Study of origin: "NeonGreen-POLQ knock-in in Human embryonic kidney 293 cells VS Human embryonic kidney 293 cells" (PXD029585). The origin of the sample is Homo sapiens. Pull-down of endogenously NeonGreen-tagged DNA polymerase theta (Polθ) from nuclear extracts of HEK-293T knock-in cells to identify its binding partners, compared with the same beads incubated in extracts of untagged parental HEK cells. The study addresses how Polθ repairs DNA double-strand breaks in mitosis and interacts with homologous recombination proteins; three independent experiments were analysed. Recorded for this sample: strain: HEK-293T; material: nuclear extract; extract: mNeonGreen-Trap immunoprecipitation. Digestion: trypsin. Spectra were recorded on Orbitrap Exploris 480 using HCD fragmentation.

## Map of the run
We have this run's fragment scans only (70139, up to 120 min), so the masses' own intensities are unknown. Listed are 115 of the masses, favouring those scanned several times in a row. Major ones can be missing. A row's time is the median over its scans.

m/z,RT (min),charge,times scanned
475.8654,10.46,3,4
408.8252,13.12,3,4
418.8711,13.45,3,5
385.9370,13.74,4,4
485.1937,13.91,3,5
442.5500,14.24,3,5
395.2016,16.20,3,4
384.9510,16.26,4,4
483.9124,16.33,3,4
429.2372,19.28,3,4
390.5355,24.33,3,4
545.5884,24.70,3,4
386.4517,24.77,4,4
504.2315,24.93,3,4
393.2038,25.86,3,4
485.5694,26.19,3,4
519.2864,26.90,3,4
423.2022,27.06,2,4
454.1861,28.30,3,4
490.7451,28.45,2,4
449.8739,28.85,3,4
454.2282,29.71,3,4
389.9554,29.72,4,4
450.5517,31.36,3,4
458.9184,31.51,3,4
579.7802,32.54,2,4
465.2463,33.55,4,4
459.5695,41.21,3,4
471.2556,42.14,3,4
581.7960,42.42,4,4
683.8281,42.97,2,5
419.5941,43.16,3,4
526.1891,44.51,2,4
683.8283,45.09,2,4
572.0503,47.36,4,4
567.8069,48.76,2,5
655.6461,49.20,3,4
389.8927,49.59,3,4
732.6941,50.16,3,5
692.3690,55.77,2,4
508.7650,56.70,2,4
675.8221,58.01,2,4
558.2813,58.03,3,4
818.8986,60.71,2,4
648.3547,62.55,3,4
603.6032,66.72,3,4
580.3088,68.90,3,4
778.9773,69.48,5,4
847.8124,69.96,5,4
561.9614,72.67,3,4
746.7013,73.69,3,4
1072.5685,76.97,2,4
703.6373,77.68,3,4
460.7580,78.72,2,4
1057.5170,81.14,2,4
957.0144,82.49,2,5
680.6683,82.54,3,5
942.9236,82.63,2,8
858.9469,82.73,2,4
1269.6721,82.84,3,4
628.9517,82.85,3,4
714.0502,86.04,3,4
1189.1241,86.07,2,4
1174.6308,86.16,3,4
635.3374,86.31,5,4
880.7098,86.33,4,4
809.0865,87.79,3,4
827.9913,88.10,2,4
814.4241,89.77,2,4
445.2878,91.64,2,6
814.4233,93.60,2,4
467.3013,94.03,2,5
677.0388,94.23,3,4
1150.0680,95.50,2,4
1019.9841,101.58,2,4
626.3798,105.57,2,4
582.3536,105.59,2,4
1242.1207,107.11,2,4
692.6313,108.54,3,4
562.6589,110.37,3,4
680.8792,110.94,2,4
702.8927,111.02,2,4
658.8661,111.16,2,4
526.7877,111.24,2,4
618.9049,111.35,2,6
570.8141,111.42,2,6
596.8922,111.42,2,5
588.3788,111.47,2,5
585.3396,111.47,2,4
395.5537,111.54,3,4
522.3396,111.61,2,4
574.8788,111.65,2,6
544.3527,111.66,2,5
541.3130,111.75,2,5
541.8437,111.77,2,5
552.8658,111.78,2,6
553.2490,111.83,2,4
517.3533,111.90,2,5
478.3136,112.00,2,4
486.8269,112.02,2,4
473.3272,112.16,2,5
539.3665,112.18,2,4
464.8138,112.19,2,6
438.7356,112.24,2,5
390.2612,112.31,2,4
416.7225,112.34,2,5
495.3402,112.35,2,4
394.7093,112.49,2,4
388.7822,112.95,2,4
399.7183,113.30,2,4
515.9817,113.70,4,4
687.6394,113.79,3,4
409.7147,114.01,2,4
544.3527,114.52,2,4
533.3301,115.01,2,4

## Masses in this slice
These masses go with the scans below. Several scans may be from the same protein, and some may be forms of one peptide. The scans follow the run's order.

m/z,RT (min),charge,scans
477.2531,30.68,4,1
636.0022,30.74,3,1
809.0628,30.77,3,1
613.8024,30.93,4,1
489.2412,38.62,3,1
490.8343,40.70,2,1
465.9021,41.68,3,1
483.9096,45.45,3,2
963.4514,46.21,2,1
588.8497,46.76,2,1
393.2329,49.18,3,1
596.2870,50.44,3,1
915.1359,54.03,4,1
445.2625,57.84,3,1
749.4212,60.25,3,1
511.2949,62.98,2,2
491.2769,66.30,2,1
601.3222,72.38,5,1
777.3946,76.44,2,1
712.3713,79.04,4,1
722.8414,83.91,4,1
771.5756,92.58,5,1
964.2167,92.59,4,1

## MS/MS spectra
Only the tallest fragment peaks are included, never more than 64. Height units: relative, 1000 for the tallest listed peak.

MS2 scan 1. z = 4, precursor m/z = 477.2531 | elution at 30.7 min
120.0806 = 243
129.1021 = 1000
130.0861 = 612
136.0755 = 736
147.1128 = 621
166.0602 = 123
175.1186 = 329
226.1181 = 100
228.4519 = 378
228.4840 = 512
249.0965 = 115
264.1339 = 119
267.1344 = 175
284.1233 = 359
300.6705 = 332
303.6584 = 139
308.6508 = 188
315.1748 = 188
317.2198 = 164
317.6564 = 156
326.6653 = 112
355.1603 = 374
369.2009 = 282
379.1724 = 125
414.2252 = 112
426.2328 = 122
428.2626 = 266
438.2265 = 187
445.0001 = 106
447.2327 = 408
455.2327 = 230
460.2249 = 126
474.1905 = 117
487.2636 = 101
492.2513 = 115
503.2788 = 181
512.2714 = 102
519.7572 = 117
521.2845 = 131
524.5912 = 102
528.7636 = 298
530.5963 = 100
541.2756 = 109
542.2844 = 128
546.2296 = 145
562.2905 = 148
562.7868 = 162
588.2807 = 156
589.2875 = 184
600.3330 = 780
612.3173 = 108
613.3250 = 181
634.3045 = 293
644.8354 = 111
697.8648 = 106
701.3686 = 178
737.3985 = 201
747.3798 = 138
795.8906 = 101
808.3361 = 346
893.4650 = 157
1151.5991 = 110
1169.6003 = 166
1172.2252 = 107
Best hit: EHRQTIQYIHPADAVK
Confidence: 99%
Source protein: RNA cytidine acetyltransferase (NAT10, Q9H0A0)
Interpreted peaks: y1 +K at 147.1128; y3 +AV at 317.2198; y5 +AD at 503.2788; y6 +P at 600.3330; y6 2+ at 300.6705; y7 +H at 737.3985; y7 2+ at 369.2009; b5 2+ at 326.6653; b7 +IQ at 893.4650; b7 2+ at 447.2327; b8 2+ +Y at 528.7636; b9 +I at 1169.6003; b12 3+ +HPA at 492.2513; b13 3+ +D at 530.5963; y1-H2O at 129.1021; y1-NH3 at 130.0861; y10-H2O 2+ at 562.2905; y10-NH3 2+ at 562.7868; b2-H2O at 249.0965; b4-H2O 2+ at 267.1344; b5-H2O at 634.3045; b5-H2O 2+ at 317.6564; b6-H2O at 747.3798; b7-H2O 2+ at 438.2265; b8-H2O 2+ at 519.7572; b9-H2O at 1151.5991; b10-H2O 2+ at 644.8354; internal-PAD at 284.1233; internal-PADA at 355.1603; Y immonium at 136.0755

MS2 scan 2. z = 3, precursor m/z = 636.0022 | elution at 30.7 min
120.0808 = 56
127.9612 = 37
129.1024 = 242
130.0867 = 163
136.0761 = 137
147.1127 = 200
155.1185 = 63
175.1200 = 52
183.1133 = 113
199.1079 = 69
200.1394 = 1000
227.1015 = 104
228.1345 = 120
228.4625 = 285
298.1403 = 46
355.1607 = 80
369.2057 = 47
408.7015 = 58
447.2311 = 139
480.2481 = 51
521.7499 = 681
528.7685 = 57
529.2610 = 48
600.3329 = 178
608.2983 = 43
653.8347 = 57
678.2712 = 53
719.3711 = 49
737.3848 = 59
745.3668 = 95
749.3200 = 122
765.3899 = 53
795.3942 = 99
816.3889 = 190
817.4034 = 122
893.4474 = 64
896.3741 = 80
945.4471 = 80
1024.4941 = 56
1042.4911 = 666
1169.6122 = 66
Same neutral mass as scan 1, at another charge and at about the same time. Shared peaks include that scan's b7, b7 2+, b8 2+, b9, y1, y6, y7 and y7 2+.
Best hit: EHRQTIQYIHPADAVK
Confidence: 90%
Source protein: RNA cytidine acetyltransferase (NAT10, Q9H0A0)
Interpreted peaks: y1 +K at 147.1127; y6 at 600.3329; y7 +H at 737.3848; y7 2+ at 369.2057; b6 at 765.3899; b7 +Q at 893.4474; b7 2+ at 447.2311; b8 2+ +Y at 528.7685; b9 +I at 1169.6122; b10 2+ +H at 653.8347; b13 2+ +PAD at 795.3942; y1-H2O at 129.1024; y1-NH3 at 130.0867; y7-H2O at 719.3711; internal-PADA at 355.1607; Y immonium at 136.0761

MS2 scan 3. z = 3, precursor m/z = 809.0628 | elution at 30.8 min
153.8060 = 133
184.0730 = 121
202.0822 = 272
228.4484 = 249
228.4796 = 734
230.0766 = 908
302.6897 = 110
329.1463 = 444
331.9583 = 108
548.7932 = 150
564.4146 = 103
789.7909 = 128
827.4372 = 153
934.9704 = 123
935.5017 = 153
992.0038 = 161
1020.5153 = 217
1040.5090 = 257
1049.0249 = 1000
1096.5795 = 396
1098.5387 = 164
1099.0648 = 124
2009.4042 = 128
Best hit: NDVGGGGSESQELVPRPGGNNKEK
Confidence: 90%
Source protein: Smad nuclear-interacting protein 1 (SNIP1, Q8TAD8)
Interpreted peaks: y10 at 1096.5795; y10 2+ at 548.7932; y17 2+ at 934.9704; y19 2+ +GG at 992.0038; y20 2+ +G at 1020.5153; y21 2+ +G at 1049.0249; y22 2+ +V at 1098.5387; b2 +ND at 230.0766; b3 +V at 329.1463; y21-NH3 2+ at 1040.5090; a2 at 202.0822

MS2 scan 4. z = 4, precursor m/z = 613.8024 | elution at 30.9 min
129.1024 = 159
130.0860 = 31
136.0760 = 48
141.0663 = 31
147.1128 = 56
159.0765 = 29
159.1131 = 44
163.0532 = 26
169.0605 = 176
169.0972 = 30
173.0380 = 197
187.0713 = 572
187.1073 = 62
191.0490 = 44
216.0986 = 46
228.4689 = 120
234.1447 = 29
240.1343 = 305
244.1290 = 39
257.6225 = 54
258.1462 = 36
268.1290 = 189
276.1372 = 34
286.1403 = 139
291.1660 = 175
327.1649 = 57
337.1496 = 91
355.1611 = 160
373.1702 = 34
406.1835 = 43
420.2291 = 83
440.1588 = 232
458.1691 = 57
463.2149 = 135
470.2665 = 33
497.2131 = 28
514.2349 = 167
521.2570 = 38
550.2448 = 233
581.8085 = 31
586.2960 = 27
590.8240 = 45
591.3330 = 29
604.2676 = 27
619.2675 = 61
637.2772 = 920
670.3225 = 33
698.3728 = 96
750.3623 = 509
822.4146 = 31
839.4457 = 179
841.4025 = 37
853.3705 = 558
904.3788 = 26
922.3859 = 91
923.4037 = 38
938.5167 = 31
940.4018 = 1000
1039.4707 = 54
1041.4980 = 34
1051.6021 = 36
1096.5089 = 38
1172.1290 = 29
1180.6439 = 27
Best hit: QRNDVGGGGSESQELVPRPGGNNK
Confidence: 90%
Source protein: Smad nuclear-interacting protein 1 (SNIP1, Q8TAD8)
Interpreted peaks: y1 +K at 147.1128; y6 at 586.2960; y8 +PR at 839.4457; y8 2+ at 420.2291; y9 +V at 938.5167; y10 +L at 1051.6021; y11 +E at 1180.6439; y11 2+ at 590.8240; y13 2+ +SQ at 698.3728; b4 at 514.2349; b4 2+ at 257.6225; b6 +VG at 670.3225; b9 +GGG at 841.4025; b22 2+ at 1096.5089; y1-H2O at 129.1024; y1-NH3 at 130.0860; y2-NH3 at 244.1290; y8-NH3 at 822.4146; b4-NH3 at 497.2131; b11-H2O at 1039.4707

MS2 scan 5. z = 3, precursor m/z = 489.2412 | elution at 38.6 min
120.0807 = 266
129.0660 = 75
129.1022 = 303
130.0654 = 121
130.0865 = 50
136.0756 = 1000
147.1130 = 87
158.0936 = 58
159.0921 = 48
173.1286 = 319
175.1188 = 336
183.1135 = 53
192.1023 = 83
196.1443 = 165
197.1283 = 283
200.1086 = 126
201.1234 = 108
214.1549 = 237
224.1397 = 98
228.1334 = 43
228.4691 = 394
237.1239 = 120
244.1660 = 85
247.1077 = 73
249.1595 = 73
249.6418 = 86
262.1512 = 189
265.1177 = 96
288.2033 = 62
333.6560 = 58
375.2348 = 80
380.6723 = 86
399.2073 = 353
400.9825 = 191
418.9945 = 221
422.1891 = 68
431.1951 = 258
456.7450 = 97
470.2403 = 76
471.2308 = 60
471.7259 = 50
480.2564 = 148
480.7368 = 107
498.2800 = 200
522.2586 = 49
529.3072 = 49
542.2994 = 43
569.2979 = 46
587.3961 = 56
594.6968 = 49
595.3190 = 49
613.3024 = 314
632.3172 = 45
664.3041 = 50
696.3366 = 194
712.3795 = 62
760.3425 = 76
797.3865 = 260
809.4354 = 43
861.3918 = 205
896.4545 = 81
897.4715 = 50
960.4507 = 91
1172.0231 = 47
Best hit: QLYTVTM[+15.9949]DVHSR
Confidence: 99%
Source protein: RNA cytidine acetyltransferase (NAT10, Q9H0A0)
Interpreted peaks: y1 +R at 175.1188; y2 +S at 262.1512; y3 +H at 399.2073; y3 2+ at 200.1086; y4 +V at 498.2800; y4 2+ at 249.6418; y5 +D at 613.3024; y6 +M[+15.9949] at 760.3425; y6 2+ at 380.6723; y7 +T at 861.3918; y7 2+ at 431.1951; y8 +V at 960.4507; y8 2+ at 480.7368; y1-NH3 at 158.0936; y7-CH4SO at 797.3865; y7-H2O 2+ at 422.1891; y8-CH4SO at 896.4545; y8-H2O 2+ at 471.7259; y9-H2O 2+ at 522.2586; b2-H2O at 224.1397; a2 at 214.1549; internal-TV-CO at 173.1286; internal-TV-H2O at 183.1135; internal-TV at 201.1234; internal-YT-CO at 237.1239; internal-YT-H2O at 247.1077; internal-YT at 265.1177; Y immonium at 136.0756

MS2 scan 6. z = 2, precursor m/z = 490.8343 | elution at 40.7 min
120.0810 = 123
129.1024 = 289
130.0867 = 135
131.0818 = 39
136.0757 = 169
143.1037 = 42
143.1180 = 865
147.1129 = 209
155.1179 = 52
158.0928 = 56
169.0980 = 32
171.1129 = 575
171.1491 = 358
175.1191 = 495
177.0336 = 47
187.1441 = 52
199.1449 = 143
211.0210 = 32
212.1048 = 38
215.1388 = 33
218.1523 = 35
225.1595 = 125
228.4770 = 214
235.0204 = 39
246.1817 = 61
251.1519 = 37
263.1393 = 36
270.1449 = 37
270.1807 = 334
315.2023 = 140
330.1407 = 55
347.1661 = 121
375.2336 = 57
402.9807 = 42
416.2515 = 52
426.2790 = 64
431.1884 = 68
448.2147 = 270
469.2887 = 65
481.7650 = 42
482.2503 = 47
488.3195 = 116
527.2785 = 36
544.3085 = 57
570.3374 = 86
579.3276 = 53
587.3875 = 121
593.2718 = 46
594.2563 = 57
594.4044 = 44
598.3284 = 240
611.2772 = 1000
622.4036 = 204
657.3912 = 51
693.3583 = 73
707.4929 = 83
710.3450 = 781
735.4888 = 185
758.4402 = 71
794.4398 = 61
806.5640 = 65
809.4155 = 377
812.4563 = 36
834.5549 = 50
Best hit: no reliable match
Several fragments fit a peptide of similar m/z: GIVVYTGDR, 2+, precursor 490.27. Ions: b2 at 171.1129; y1 at 175.1191; b3 at 270.1807; y3 at 347.1661; y4 at 448.2147; y5 at 611.2772; y6 at 710.3450; y7 at 809.4155

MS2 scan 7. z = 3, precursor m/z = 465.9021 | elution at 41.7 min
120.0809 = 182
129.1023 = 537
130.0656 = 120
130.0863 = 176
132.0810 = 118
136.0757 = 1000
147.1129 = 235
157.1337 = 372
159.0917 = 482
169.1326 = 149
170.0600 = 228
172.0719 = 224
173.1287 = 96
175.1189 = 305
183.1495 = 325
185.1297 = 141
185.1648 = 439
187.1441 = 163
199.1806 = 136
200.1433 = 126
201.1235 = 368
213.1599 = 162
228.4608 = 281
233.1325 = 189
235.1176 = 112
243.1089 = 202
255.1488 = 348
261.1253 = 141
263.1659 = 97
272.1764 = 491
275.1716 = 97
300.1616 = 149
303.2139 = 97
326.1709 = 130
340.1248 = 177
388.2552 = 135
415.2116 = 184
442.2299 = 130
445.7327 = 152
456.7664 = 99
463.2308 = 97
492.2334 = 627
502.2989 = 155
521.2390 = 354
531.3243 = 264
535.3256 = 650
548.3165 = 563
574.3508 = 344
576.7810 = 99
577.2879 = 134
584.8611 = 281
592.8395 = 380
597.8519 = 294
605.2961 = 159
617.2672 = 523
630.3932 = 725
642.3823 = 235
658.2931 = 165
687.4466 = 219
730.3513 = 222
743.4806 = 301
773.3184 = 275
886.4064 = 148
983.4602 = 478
Best hit: IADIPIDHPSCSK
Confidence: 99%
Source protein: Smad nuclear-interacting protein 1 (SNIP1, Q8TAD8)
Interpreted peaks: y1 +K at 147.1129; y5 at 521.2390; y5 2+ at 261.1253; y6 +H at 658.2931; y7 +D at 773.3184; y8 +I at 886.4064; y9 +P at 983.4602; y9 2+ at 492.2334; b2 +IA at 185.1297; y1-H2O at 129.1023; y1-NH3 at 130.0863; a2 at 157.1337

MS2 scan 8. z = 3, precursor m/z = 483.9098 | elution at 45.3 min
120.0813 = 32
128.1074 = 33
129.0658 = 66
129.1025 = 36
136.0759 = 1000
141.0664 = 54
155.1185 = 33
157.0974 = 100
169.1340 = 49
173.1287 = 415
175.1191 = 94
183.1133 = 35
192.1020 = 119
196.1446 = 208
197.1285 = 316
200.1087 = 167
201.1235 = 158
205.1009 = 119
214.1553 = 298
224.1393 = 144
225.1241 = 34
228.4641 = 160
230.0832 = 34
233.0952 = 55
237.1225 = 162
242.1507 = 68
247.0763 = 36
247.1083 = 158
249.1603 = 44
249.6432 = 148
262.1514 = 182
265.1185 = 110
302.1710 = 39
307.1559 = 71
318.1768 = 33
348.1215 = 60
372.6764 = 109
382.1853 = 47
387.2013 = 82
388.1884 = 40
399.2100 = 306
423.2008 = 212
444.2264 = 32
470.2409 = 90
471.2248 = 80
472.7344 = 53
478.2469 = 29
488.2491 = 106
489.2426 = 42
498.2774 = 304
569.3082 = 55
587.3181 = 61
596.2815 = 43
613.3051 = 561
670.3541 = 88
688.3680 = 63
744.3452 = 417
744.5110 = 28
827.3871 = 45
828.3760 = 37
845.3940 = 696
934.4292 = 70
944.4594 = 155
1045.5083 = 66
Against scan 5, this peptide measures about 15.99 Da lighter. Recurring here: scan 5's y1, y2, y3, y3 2+, y4, y4 2+ and y5. Shifted by that mass, divided by the ion's charge: that scan's y6 to 744.3452, y6 2+ to 372.6764, y7 to 845.3940, y7 2+ to 423.2008, y8 to 944.4594.
Best hit: QLYTVTMDVHSR
Confidence: 99%
Source protein: RNA cytidine acetyltransferase (NAT10, Q9H0A0)
Interpreted peaks: y1 +R at 175.1191; y2 +S at 262.1514; y3 +H at 399.2100; y3 2+ at 200.1087; y4 +V at 498.2774; y4 2+ at 249.6432; y5 +D at 613.3051; y5 2+ at 307.1559; y6 +M at 744.3452; y6 2+ at 372.6764; y7 +T at 845.3940; y7 2+ at 423.2008; y8 +V at 944.4594; y8 2+ at 472.7344; y9 +T at 1045.5083; b2 +QL at 242.1507; y3-NH3 at 382.1853; y5-NH3 at 596.2815; y7-H2O at 827.3871; b2-H2O at 224.1393; b2-NH3 at 225.1241; b3-H2O at 387.2013; b3-NH3 at 388.1884; b4-H2O at 488.2491; b5-H2O at 587.3181; b6-H2O at 688.3680; b8-H2O at 934.4292; a2 at 214.1553; internal-TV-CO at 173.1287; internal-TV-H2O at 183.1133; internal-TV at 201.1235; internal-TM-CO at 205.1009; internal-TM at 233.0952; internal-YT-CO at 237.1225; internal-MD at 247.0763; internal-YT-H2O at 247.1083; internal-YT at 265.1185; internal-TVT at 302.1710; internal-TMD at 348.1215; Y immonium at 136.0759

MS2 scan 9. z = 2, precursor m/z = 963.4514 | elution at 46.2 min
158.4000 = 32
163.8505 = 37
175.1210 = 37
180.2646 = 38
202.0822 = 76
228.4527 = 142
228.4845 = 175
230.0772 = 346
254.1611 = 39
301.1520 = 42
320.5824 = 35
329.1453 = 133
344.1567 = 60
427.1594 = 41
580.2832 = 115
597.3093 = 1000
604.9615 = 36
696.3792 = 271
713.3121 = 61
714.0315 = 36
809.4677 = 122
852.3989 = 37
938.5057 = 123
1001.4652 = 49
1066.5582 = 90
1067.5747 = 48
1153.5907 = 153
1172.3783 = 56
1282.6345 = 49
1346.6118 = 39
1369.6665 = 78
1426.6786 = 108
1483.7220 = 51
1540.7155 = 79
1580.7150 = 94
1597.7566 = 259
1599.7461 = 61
Against scan 3, this peptide measures about 499.28 Da lighter. Shared peaks include scan 3's b2 and b3. Moved by the same mass: scan 3's y10 to 597.3093 (y6 here).
Best hit: NDVGGGGSESQELVPRPGGN
Confidence: 99%
Source protein: Smad nuclear-interacting protein 1 (SNIP1, Q8TAD8)
Interpreted peaks: y4 at 344.1567; y6 +PR at 597.3093; y7 +V at 696.3792; y8 +L at 809.4677; y9 +E at 938.5057; y10 +Q at 1066.5582; y11 +S at 1153.5907; y12 +E at 1282.6345; y13 +S at 1369.6665; y14 +G at 1426.6786; y15 +G at 1483.7220; y16 +G at 1540.7155; y17 +G at 1597.7566; b2 +ND at 230.0772; b3 +V at 329.1453; y6-NH3 at 580.2832; y17-NH3 at 1580.7150; a2 at 202.0822; a3 at 301.1520; internal-PR at 254.1611

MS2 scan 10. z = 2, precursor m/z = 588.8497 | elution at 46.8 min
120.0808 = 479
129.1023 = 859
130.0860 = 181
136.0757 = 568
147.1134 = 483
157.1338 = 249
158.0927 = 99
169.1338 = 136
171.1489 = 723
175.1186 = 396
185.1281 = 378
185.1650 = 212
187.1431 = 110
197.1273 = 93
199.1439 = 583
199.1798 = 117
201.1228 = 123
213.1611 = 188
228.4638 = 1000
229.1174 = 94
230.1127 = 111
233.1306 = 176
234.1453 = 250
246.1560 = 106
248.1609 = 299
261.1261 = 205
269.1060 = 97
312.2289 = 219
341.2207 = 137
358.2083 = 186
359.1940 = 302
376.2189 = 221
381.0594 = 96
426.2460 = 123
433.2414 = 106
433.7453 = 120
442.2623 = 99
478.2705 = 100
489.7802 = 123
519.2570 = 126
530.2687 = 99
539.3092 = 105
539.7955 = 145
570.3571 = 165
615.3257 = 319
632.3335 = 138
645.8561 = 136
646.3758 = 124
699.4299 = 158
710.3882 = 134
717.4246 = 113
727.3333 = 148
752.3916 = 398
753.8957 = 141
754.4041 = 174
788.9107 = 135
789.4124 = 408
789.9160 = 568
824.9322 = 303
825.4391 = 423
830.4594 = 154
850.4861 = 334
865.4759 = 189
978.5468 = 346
Best hit: VVILHHMLSK
Confidence: 99%
Source protein: RNA cytidine acetyltransferase (NAT10, Q9H0A0)
Interpreted peaks: y1 +K at 147.1134; y2 +S at 234.1453; y4 +ML at 478.2705; y5 +H at 615.3257; y6 +H at 752.3916; y7 +L at 865.4759; y7 2+ at 433.2414; y8 +I at 978.5468; y8 2+ at 489.7802; y9 2+ +V at 539.3092; b2 +VV at 199.1439; b3 +I at 312.2289; b6 +LHH at 699.4299; b7 +M at 830.4594; y1-H2O at 129.1023; y1-NH3 at 130.0860; a2 at 171.1489

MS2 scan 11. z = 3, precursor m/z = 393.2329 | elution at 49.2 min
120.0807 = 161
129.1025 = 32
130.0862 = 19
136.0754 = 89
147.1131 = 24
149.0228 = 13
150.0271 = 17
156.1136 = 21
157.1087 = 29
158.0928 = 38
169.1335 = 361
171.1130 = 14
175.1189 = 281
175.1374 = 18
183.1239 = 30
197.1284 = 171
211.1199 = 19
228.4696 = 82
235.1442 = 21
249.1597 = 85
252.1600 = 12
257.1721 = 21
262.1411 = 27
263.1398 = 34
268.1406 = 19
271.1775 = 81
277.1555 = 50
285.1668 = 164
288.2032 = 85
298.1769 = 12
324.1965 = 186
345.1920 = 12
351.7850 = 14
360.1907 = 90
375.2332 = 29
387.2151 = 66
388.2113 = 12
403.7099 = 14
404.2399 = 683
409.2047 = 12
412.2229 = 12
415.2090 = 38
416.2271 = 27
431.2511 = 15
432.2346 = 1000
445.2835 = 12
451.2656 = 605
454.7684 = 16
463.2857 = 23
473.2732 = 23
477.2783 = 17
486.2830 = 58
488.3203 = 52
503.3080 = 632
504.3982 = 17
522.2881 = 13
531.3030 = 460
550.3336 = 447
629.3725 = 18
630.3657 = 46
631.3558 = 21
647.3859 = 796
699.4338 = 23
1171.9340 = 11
Best hit: RAGFVPVYLR
Confidence: 99%
Source protein: RNA cytidine acetyltransferase (NAT10, Q9H0A0)
Interpreted peaks: y1 +R at 175.1189; y2 +L at 288.2032; y3 +Y at 451.2656; y4 +V at 550.3336; y5 +P at 647.3859; y5 2+ at 324.1965; b3 +RAG at 285.1668; b4 +F at 432.2346; b5 +V at 531.3030; y1-H2O at 157.1087; y1-NH3 at 158.0928; y2-NH3 at 271.1775; y5-NH3 at 630.3657; b2-NH3 at 211.1199; b3-NH3 at 268.1406; b4-NH3 at 415.2090; a3 at 257.1721; a4 at 404.2399; a5 at 503.3080; internal-VP-CO at 169.1335; internal-VP at 197.1284; internal-VY-CO at 235.1442; internal-YL-CO at 249.1597; internal-VY at 263.1398; internal-YL at 277.1555; internal-PVY at 360.1907; internal-PVYL at 473.2732; F immonium at 120.0807; Y immonium at 136.0754

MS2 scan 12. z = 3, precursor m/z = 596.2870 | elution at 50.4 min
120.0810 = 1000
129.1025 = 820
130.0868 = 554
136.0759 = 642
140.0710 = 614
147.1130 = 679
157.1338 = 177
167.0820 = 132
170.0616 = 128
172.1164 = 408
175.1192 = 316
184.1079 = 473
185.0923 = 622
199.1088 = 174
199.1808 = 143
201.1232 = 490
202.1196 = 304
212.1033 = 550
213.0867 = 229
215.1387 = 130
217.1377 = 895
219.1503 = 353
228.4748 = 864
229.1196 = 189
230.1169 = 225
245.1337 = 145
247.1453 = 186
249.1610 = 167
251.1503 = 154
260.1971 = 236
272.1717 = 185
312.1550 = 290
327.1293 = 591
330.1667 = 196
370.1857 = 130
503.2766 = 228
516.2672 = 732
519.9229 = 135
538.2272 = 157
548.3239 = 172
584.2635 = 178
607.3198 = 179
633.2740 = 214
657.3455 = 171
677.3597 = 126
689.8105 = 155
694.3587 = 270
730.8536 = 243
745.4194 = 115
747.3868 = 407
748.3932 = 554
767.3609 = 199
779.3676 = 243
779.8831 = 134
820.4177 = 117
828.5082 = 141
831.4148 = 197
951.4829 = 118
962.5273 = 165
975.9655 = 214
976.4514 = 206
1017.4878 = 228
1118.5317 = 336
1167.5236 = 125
Best hit: QTPNDLTGEHSCIMLK
Confidence: 99%
Source protein: RNA cytidine acetyltransferase (NAT10, Q9H0A0)
Interpreted peaks: y1 +K at 147.1130; y2 +L at 260.1971; y5 +CIM at 607.3198; y6 +S at 694.3587; y7 +H at 831.4148; y9 +GE at 1017.4878; y10 +T at 1118.5317; y13 2+ +NDL at 730.8536; y14 2+ +P at 779.3676; b2 +QT at 230.1169; y1-H2O at 129.1025; y1-NH3 at 130.0868; b2-H2O at 212.1033; b2-NH3 at 213.0867; b5-H2O at 538.2272; b12-H2O 2+ at 633.2740; b13-H2O 2+ at 689.8105; a2 at 202.1196; internal-DLT-H2O at 312.1550; internal-PND at 327.1293; internal-DLT at 330.1667

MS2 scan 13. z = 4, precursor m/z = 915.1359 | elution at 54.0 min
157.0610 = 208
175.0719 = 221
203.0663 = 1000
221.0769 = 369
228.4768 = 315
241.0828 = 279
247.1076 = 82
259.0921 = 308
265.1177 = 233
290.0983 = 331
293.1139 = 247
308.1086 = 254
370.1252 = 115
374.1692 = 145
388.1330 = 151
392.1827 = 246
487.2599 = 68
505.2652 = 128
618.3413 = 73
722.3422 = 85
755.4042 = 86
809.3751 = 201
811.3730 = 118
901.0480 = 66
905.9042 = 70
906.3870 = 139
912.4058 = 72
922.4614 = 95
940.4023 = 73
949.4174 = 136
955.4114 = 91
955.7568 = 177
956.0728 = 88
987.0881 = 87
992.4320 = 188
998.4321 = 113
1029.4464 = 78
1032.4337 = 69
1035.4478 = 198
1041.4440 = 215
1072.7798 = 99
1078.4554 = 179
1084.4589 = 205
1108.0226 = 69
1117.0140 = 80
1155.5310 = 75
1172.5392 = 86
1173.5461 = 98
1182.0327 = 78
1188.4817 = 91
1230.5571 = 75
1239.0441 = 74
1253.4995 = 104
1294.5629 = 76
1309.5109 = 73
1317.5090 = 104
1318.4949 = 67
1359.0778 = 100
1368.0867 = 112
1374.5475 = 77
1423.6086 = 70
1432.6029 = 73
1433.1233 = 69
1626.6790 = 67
Best hit: EYVLLHESSDTSEIDRKDDEDEEEEEEVSDS
Confidence: 99%
Source protein: Smad nuclear-interacting protein 1 (SNIP1, Q8TAD8)
Interpreted peaks: y2 +DS at 221.0769; y3 +S at 308.1086; b2 +EY at 293.1139; b3 +V at 392.1827; b4 +L at 505.2652; b5 +L at 618.3413; b6 +H at 755.4042; b10 at 1173.5461; b19 2+ at 1117.0140; b21 2+ +ED at 1239.0441; b23 2+ +EE at 1368.0867; b23 3+ at 912.4058; b24 2+ +E at 1432.6029; b24 3+ at 955.4114; b25 3+ +E at 998.4321; b26 3+ +E at 1041.4440; b27 3+ +E at 1084.4589; y2-H2O at 203.0663; y3-H2O at 290.0983; b3-H2O at 374.1692; b4-H2O at 487.2599; b10-H2O at 1155.5310; b19-H2O 2+ at 1108.0226; b20-H2O 2+ at 1172.5392; b21-NH3 2+ at 1230.5571; b22-H2O 2+ at 1294.5629; b23-H2O 2+ at 1359.0778; b24-H2O 2+ at 1423.6086; a2 at 265.1177; internal-SS-H2O at 157.0610; internal-SS at 175.0719; internal-EE-H2O at 241.0828; internal-EE at 259.0921; internal-EEE-H2O at 370.1252; internal-EEE at 388.1330

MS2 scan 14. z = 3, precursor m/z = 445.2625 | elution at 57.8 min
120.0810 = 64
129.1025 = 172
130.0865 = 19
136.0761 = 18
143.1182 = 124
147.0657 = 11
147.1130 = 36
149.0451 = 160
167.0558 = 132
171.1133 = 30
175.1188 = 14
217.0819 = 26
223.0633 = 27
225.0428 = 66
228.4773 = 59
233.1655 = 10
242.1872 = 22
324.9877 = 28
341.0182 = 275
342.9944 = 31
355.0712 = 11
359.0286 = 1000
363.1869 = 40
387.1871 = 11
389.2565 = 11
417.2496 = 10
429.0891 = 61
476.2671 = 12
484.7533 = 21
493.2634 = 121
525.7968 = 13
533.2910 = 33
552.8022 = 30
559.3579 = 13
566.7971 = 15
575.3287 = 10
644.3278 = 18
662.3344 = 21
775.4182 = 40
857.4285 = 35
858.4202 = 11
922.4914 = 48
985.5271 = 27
Best hit: AVLKFIEGISEK
Confidence: 99%
Source protein: RNA cytidine acetyltransferase (NAT10, Q9H0A0)
Interpreted peaks: y1 +K at 147.1130; y3 +SE at 363.1869; y4 +I at 476.2671; y5 +G at 533.2910; y6 +E at 662.3344; y7 +I at 775.4182; y8 +F at 922.4914; y9 2+ +K at 525.7968; b2 +AV at 171.1133; b5 +LKF at 559.3579; y1-H2O at 129.1025; y1-NH3 at 130.0865; y6-H2O at 644.3278; a2 at 143.1182; F immonium at 120.0810

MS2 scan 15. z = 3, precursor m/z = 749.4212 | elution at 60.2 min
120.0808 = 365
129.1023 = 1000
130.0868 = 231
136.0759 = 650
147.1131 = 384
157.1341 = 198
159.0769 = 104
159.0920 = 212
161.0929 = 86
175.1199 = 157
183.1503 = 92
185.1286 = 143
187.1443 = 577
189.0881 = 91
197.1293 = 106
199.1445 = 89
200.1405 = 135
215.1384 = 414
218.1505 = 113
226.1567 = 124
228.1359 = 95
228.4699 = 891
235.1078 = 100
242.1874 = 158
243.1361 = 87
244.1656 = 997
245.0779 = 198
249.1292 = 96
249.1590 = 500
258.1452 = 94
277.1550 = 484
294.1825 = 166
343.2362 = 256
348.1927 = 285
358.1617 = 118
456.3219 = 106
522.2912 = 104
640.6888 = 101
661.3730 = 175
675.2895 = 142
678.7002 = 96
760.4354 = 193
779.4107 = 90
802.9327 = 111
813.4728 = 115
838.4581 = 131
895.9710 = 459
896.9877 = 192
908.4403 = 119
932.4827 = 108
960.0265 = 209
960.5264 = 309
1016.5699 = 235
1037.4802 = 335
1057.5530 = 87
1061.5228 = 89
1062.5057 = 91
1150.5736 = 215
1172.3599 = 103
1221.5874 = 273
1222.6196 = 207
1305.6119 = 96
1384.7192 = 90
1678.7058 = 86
Best hit: TILKDATLTALDRGQQQVFK
Confidence: 90%
Source protein: Trifunctional enzyme subunit alpha, mitochondrial (HADHA, P40939)
Interpreted peaks: y1 +K at 147.1131; y2 +F at 294.1825; y3 2+ +V at 197.1293; y14 2+ at 802.9327; y15 2+ +A at 838.4581; y16 2+ +D at 895.9710; y17 2+ +K at 960.0265; y18 2+ +L at 1016.5699; b2 +TI at 215.1384; b4 +LK at 456.3219; y1-H2O at 129.1023; y1-NH3 at 130.0868; y2-NH3 at 277.1550; a2 at 187.1443; F immonium at 120.0808; y17 2+ M+1 at 960.5264

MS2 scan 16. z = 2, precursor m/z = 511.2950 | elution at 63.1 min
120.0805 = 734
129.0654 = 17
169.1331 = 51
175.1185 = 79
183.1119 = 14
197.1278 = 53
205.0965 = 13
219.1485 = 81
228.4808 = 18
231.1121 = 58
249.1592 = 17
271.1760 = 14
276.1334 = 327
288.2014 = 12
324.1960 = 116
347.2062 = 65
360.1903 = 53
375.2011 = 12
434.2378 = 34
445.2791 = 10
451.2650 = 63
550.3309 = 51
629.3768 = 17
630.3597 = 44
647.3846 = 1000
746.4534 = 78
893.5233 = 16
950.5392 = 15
Compared with scan 11, this peptide measures about 156.10 Da lighter. Shared peaks include that scan's y1, y2, y3, y4, y5 and y5 2+. Shifted by that mass: scan 11's b3 to 129.0654 (b2 here), b4 to 276.1334 (b3 here), b5 to 375.2011 (b4 here).
Best hit: AGFVPVYLR
Confidence: 99%
Source protein: RNA cytidine acetyltransferase (NAT10, Q9H0A0)
Interpreted peaks: y1 +R at 175.1185; y2 +L at 288.2014; y3 +Y at 451.2650; y4 +V at 550.3309; y5 +P at 647.3846; y5 2+ at 324.1960; y6 +V at 746.4534; y7 +F at 893.5233; y8 +G at 950.5392; b2 +AG at 129.0654; b3 +F at 276.1334; b4 +V at 375.2011; y2-NH3 at 271.1760; y3-NH3 at 434.2378; y5-NH3 at 630.3597; a4 at 347.2062; internal-VP-CO at 169.1331; internal-VP at 197.1278; internal-GF at 205.0965; internal-PVY at 360.1903; F immonium at 120.0805

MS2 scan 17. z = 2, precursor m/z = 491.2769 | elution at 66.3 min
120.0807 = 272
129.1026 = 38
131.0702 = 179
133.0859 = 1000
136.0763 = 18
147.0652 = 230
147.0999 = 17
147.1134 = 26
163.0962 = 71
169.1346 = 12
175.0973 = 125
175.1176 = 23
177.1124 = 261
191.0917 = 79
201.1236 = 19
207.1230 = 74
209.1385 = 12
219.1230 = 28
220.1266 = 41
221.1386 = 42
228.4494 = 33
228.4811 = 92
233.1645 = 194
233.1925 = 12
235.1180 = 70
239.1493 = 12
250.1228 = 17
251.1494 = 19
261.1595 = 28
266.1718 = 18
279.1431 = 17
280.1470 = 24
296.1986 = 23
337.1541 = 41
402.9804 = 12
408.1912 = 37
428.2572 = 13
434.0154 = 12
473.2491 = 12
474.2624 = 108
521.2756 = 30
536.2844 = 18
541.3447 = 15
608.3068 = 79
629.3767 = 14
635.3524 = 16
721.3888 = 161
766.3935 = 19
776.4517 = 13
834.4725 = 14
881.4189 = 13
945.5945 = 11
Best hit: FILSLASCK
Confidence: 99%
Source protein: RNA cytidine acetyltransferase (NAT10, Q9H0A0)
Interpreted peaks: y1 +K at 147.1134; y2 +C at 250.1228; y3 +S at 337.1541; y4 +A at 408.1912; y5 +L at 521.2756; y6 +S at 608.3068; y7 +L at 721.3888; y8 +I at 834.4725; b2 +FI at 261.1595; y1-H2O at 129.1026; a2 at 233.1645; F immonium at 120.0807

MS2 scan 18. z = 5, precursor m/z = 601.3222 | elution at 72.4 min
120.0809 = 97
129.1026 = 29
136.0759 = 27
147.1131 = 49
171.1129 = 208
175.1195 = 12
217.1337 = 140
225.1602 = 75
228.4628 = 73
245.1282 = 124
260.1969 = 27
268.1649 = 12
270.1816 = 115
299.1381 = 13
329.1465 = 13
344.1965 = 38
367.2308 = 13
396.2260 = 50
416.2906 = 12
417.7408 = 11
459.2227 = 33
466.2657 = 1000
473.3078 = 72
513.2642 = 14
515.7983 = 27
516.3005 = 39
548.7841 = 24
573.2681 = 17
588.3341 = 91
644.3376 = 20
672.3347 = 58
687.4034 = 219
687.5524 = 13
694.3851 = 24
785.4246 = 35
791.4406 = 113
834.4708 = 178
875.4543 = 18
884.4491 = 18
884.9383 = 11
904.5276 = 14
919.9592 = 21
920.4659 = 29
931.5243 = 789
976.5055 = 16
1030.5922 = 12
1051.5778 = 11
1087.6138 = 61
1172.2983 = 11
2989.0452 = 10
Best hit: NM[+15.9949]GKPAQPALSREELEALFLPYDLKR
Confidence: 90%
Source protein: RNA cytidine acetyltransferase (NAT10, Q9H0A0)
Interpreted peaks: y1 +R at 175.1195; y3 +LK at 416.2906; y5 +YD at 694.3851; y6 +P at 791.4406; y6 2+ at 396.2260; y7 +L at 904.5276; y8 +F at 1051.5778; b16 2+ at 884.4491; b17 2+ +A at 919.9592; b18 2+ +L at 976.5055; F immonium at 120.0809; Y immonium at 136.0759; b17 2+ M+1 at 920.4659

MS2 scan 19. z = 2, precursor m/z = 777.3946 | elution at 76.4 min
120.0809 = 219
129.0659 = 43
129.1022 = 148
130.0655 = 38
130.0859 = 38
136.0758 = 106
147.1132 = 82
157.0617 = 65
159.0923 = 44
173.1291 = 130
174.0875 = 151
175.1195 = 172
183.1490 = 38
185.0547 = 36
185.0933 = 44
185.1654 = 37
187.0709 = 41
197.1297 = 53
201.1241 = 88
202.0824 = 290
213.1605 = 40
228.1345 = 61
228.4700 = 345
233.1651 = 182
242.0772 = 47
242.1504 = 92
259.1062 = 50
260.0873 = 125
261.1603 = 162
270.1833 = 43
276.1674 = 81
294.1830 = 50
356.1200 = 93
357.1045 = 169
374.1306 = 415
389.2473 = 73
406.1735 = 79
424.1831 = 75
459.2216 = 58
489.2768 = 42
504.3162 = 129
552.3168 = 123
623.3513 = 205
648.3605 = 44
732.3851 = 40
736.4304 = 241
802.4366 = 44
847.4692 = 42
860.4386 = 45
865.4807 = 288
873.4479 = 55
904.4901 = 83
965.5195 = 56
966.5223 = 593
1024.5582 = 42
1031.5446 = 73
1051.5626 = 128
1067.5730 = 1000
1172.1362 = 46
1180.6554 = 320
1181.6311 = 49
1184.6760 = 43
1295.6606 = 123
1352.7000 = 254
Best hit: NSGDITTELAYLTR
Confidence: 99%
Source protein: Leukocyte receptor cluster member 8 (LENG8, Q96PV6)
Interpreted peaks: y1 +R at 175.1195; y2 +T at 276.1674; y3 +L at 389.2473; y4 +Y at 552.3168; y5 +A at 623.3513; y6 +L at 736.4304; y7 +E at 865.4807; y8 +T at 966.5223; y9 +T at 1067.5730; y10 +I at 1180.6554; y11 +D at 1295.6606; y12 +G at 1352.7000; b2 +NS at 202.0824; b3 +G at 259.1062; b4 +D at 374.1306; y7-H2O at 847.4692; b2-NH3 at 185.0547; b3-NH3 at 242.0772; b4-H2O at 356.1200; b4-NH3 at 357.1045; a2 at 174.0875; internal-SGD at 260.0873; Y immonium at 136.0758

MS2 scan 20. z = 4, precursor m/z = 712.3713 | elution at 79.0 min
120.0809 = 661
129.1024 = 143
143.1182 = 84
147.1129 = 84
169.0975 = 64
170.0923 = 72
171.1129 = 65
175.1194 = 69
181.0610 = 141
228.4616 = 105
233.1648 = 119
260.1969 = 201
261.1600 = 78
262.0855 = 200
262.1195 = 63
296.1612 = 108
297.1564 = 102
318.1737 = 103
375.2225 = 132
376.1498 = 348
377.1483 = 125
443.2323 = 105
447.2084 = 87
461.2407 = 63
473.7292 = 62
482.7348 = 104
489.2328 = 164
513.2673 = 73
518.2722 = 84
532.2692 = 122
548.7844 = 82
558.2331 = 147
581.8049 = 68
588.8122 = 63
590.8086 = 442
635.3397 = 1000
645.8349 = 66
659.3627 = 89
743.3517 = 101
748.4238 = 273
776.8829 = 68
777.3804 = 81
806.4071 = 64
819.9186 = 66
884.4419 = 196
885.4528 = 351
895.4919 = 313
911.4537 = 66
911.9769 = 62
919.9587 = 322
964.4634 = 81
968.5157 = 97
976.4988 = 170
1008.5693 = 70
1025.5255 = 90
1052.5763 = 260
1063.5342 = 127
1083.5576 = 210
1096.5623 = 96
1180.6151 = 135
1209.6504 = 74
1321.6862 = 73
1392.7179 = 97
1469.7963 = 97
Relative to scan 18, this peptide measures about 156.12 Da lighter. Shared peaks include scan 18's b16 2+, b17 2+ and b18 2+. Shifted by that mass, divided by the ion's charge: that scan's y6 2+ to 318.1737 (y5 2+ here), y7 to 748.4238 (y6 here).
Best hit: NM[+15.9949]GKPAQPALSREELEALFLPYDLK
Confidence: 99%
Source protein: RNA cytidine acetyltransferase (NAT10, Q9H0A0)
Interpreted peaks: y1 +K at 147.1129; y2 +L at 260.1969; y3 +D at 375.2225; y5 +PY at 635.3397; y5 2+ at 318.1737; y6 +L at 748.4238; y7 +F at 895.4919; y8 +L at 1008.5693; y15 2+ at 911.9769; y16 2+ +L at 968.5157; y18 2+ +PA at 1052.5763; b2 +NM[+15.9949] at 262.0855; b4 +GK at 447.2084; b7 +PAQ at 743.3517; b15 2+ at 819.9186; b16 2+ +E at 884.4419; b17 2+ +A at 919.9587; b18 2+ +L at 976.4988; y1-H2O at 129.1024; internal-PA at 169.0975; internal-LF-CO at 233.1648; internal-LF at 261.1600; internal-PAQ at 297.1564; internal-PYD at 376.1498; internal-EALF at 461.2407; internal-LPYD at 489.2328; F immonium at 120.0809

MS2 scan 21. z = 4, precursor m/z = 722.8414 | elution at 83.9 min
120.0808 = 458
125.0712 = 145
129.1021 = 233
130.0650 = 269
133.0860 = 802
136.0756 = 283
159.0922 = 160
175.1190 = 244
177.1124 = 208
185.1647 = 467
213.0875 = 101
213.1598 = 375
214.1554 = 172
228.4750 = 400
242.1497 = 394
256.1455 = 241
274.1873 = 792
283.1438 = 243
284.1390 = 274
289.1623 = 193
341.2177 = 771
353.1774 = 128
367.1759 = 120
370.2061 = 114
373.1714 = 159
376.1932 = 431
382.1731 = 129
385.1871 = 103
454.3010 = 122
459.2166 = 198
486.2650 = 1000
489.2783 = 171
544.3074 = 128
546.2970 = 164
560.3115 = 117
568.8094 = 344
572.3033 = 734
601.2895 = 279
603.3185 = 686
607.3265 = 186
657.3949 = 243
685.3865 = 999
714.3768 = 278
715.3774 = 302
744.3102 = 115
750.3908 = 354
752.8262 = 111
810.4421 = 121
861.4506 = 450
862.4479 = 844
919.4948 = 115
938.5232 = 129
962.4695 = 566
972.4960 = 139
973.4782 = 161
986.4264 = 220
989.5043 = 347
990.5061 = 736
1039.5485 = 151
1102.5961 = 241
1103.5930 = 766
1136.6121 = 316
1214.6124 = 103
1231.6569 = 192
Best hit: KASGDLIPWTVSEQFQDPDFGGLSGGR, carrying an aluminium ion in place of three protons (+23.958 Da) at an undetermined site
Confidence: 40%
Source protein: RNA cytidine acetyltransferase (NAT10, Q9H0A0), if the peptide is right
Interpreted peaks: y1 +R at 175.1190; y3 +GG at 289.1623; y4 +S at 376.1932; y5 +L at 489.2783; y6 +G at 546.2970; y7 +G at 603.3185; y8 +F at 750.3908; y10 +PD at 962.4695; y14 2+ at 752.8262; b5 at 459.2166; b6 +L at 572.3033; b7 +I at 685.3865; y14-NH3 2+ at 744.3102; a6 at 544.3074; a7 at 657.3949; internal-PWT-H2O at 367.1759; internal-SGDL at 373.1714; internal-PWT at 385.1871; F immonium at 120.0808; W immonium at 159.0922

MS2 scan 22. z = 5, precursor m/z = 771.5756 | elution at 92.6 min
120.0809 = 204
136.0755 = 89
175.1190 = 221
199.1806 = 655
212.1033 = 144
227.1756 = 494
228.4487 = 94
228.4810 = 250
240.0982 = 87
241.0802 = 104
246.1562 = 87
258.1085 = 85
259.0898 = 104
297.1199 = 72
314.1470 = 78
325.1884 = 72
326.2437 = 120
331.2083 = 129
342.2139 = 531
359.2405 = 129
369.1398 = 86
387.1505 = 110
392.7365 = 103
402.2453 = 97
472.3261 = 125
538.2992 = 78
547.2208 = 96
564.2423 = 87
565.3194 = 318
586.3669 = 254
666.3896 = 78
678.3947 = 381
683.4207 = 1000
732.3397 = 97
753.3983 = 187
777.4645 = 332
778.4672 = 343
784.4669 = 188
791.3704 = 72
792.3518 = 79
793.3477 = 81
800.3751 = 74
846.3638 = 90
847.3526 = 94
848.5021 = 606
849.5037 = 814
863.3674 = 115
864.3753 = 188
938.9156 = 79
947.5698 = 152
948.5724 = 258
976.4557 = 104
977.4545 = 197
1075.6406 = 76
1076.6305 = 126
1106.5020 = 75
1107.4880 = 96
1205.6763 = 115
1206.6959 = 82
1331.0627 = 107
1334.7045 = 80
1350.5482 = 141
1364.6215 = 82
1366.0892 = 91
Best hit: YCYYNETHKILGNTFGM[+15.9949]CVLQDFEALTPNLLAR
Confidence: 90%
Source protein: RNA cytidine acetyltransferase (NAT10, Q9H0A0)
Interpreted peaks: y1 +R at 175.1190; y2 +A at 246.1562; y3 +L at 359.2405; y4 +L at 472.3261; y5 +N at 586.3669; y6 +P at 683.4207; y6 2+ at 342.2139; y7 +T at 784.4669; y7 2+ at 392.7365; b13 2+ at 800.3751; y6-NH3 at 666.3896; internal-PNL at 325.1884; F immonium at 120.0809; Y immonium at 136.0755
Probably mixed in: QGQYSPMAIEEQVAVIYAGVR, 3+, precursor 770.39. Ions: b3 at 314.1470; y3 at 331.2083; y4 at 402.2453; b5 at 564.2423; y6 at 678.3947; y7 at 777.4645; y8 at 848.5021; b8 at 863.3674; y9 at 947.5698; b9 at 976.4557

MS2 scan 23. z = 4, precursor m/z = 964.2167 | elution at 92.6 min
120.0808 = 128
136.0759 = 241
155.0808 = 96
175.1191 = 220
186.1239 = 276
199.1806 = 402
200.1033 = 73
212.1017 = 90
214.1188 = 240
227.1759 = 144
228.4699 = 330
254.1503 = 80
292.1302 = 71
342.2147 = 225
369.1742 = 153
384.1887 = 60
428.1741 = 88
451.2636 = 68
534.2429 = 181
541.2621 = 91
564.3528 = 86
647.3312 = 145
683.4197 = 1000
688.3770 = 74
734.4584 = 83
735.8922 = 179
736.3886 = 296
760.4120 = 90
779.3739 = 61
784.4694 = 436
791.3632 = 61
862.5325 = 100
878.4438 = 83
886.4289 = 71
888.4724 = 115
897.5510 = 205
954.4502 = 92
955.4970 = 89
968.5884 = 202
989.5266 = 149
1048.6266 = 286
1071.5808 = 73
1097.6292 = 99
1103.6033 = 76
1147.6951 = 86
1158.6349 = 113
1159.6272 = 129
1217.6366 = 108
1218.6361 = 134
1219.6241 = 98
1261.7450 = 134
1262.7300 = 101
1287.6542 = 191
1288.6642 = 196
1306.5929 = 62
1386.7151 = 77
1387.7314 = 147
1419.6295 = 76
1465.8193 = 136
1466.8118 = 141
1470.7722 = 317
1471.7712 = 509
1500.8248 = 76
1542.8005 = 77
Same neutral mass as scan 22, in a different charge state and at about the same time. Shared peaks include that scan's y1, y6, y6 2+ and y7.
Best hit: YCYYNETHKILGNTFGM[+15.9949]CVLQDFEALTPNLLAR
Confidence: 60%
Source protein: RNA cytidine acetyltransferase (NAT10, Q9H0A0), if the peptide is right
Interpreted peaks: y1 +R at 175.1191; y6 at 683.4197; y6 2+ at 342.2147; y7 +T at 784.4694; y8 +L at 897.5510; y9 +A at 968.5884; y10 +E at 1097.6292; b13-H2O 2+ at 791.3632; F immonium at 120.0808; Y immonium at 136.0759

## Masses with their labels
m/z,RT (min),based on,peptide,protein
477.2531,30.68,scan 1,EHRQTIQYIHPADAVK,NAT10
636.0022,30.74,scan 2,EHRQTIQYIHPADAVK,NAT10
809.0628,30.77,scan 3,NDVGGGGSESQELVPRPGGNNKEK,SNIP1
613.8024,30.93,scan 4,QRNDVGGGGSESQELVPRPGGNNK,SNIP1
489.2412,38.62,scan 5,QLYTVTM[+15.9949]DVHSR,NAT10
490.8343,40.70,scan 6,no label,-
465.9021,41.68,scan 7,IADIPIDHPSCSK,SNIP1
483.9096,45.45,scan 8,QLYTVTMDVHSR,NAT10
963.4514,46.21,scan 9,NDVGGGGSESQELVPRPGGN,SNIP1
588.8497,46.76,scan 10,VVILHHMLSK,NAT10
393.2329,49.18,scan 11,RAGFVPVYLR,NAT10
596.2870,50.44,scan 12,QTPNDLTGEHSCIMLK,NAT10
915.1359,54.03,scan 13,EYVLLHESSDTSEIDRKDDEDEEEEEEVSDS,SNIP1
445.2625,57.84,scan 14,AVLKFIEGISEK,NAT10
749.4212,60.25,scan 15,TILKDATLTALDRGQQQVFK,HADHA
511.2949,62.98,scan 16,AGFVPVYLR,NAT10
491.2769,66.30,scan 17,FILSLASCK,NAT10
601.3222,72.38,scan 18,NM[+15.9949]GKPAQPALSREELEALFLPYDLKR,NAT10
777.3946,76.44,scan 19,NSGDITTELAYLTR,LENG8
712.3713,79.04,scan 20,NM[+15.9949]GKPAQPALSREELEALFLPYDLK,NAT10
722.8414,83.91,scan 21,KASGDLIPWTVSEQFQDPDFGGLSGGR + an aluminium ion in place of three protons (+23.958 Da) (site open) (only a guess),"NAT10, if the peptide is right"
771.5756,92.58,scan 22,YCYYNETHKILGNTFGM[+15.9949]CVLQDFEALTPNLLAR,NAT10
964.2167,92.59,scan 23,YCYYNETHKILGNTFGM[+15.9949]CVLQDFEALTPNLLAR (uncertain),"NAT10, if the peptide is right"

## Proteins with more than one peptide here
- Scans 1, 2, 5, 8, 10, 11, 12, 14, 16, 17, 18, 20 and 22: 11 peptides of RNA cytidine acetyltransferase (NAT10, Q9H0A0). These scans cover residues 37-46, 104-136, 159-170, 187-195, 263-274, 363-378, 725-750 and 799-824 of its 1025 residues. Scans 21 and 23 may belong here too.
- Scans 3, 4, 7, 9 and 13: 5 peptides of Smad nuclear-interacting protein 1 (SNIP1, Q8TAD8). These scans cover residues 191-216, 289-301 and 366-396 of its 396 residues.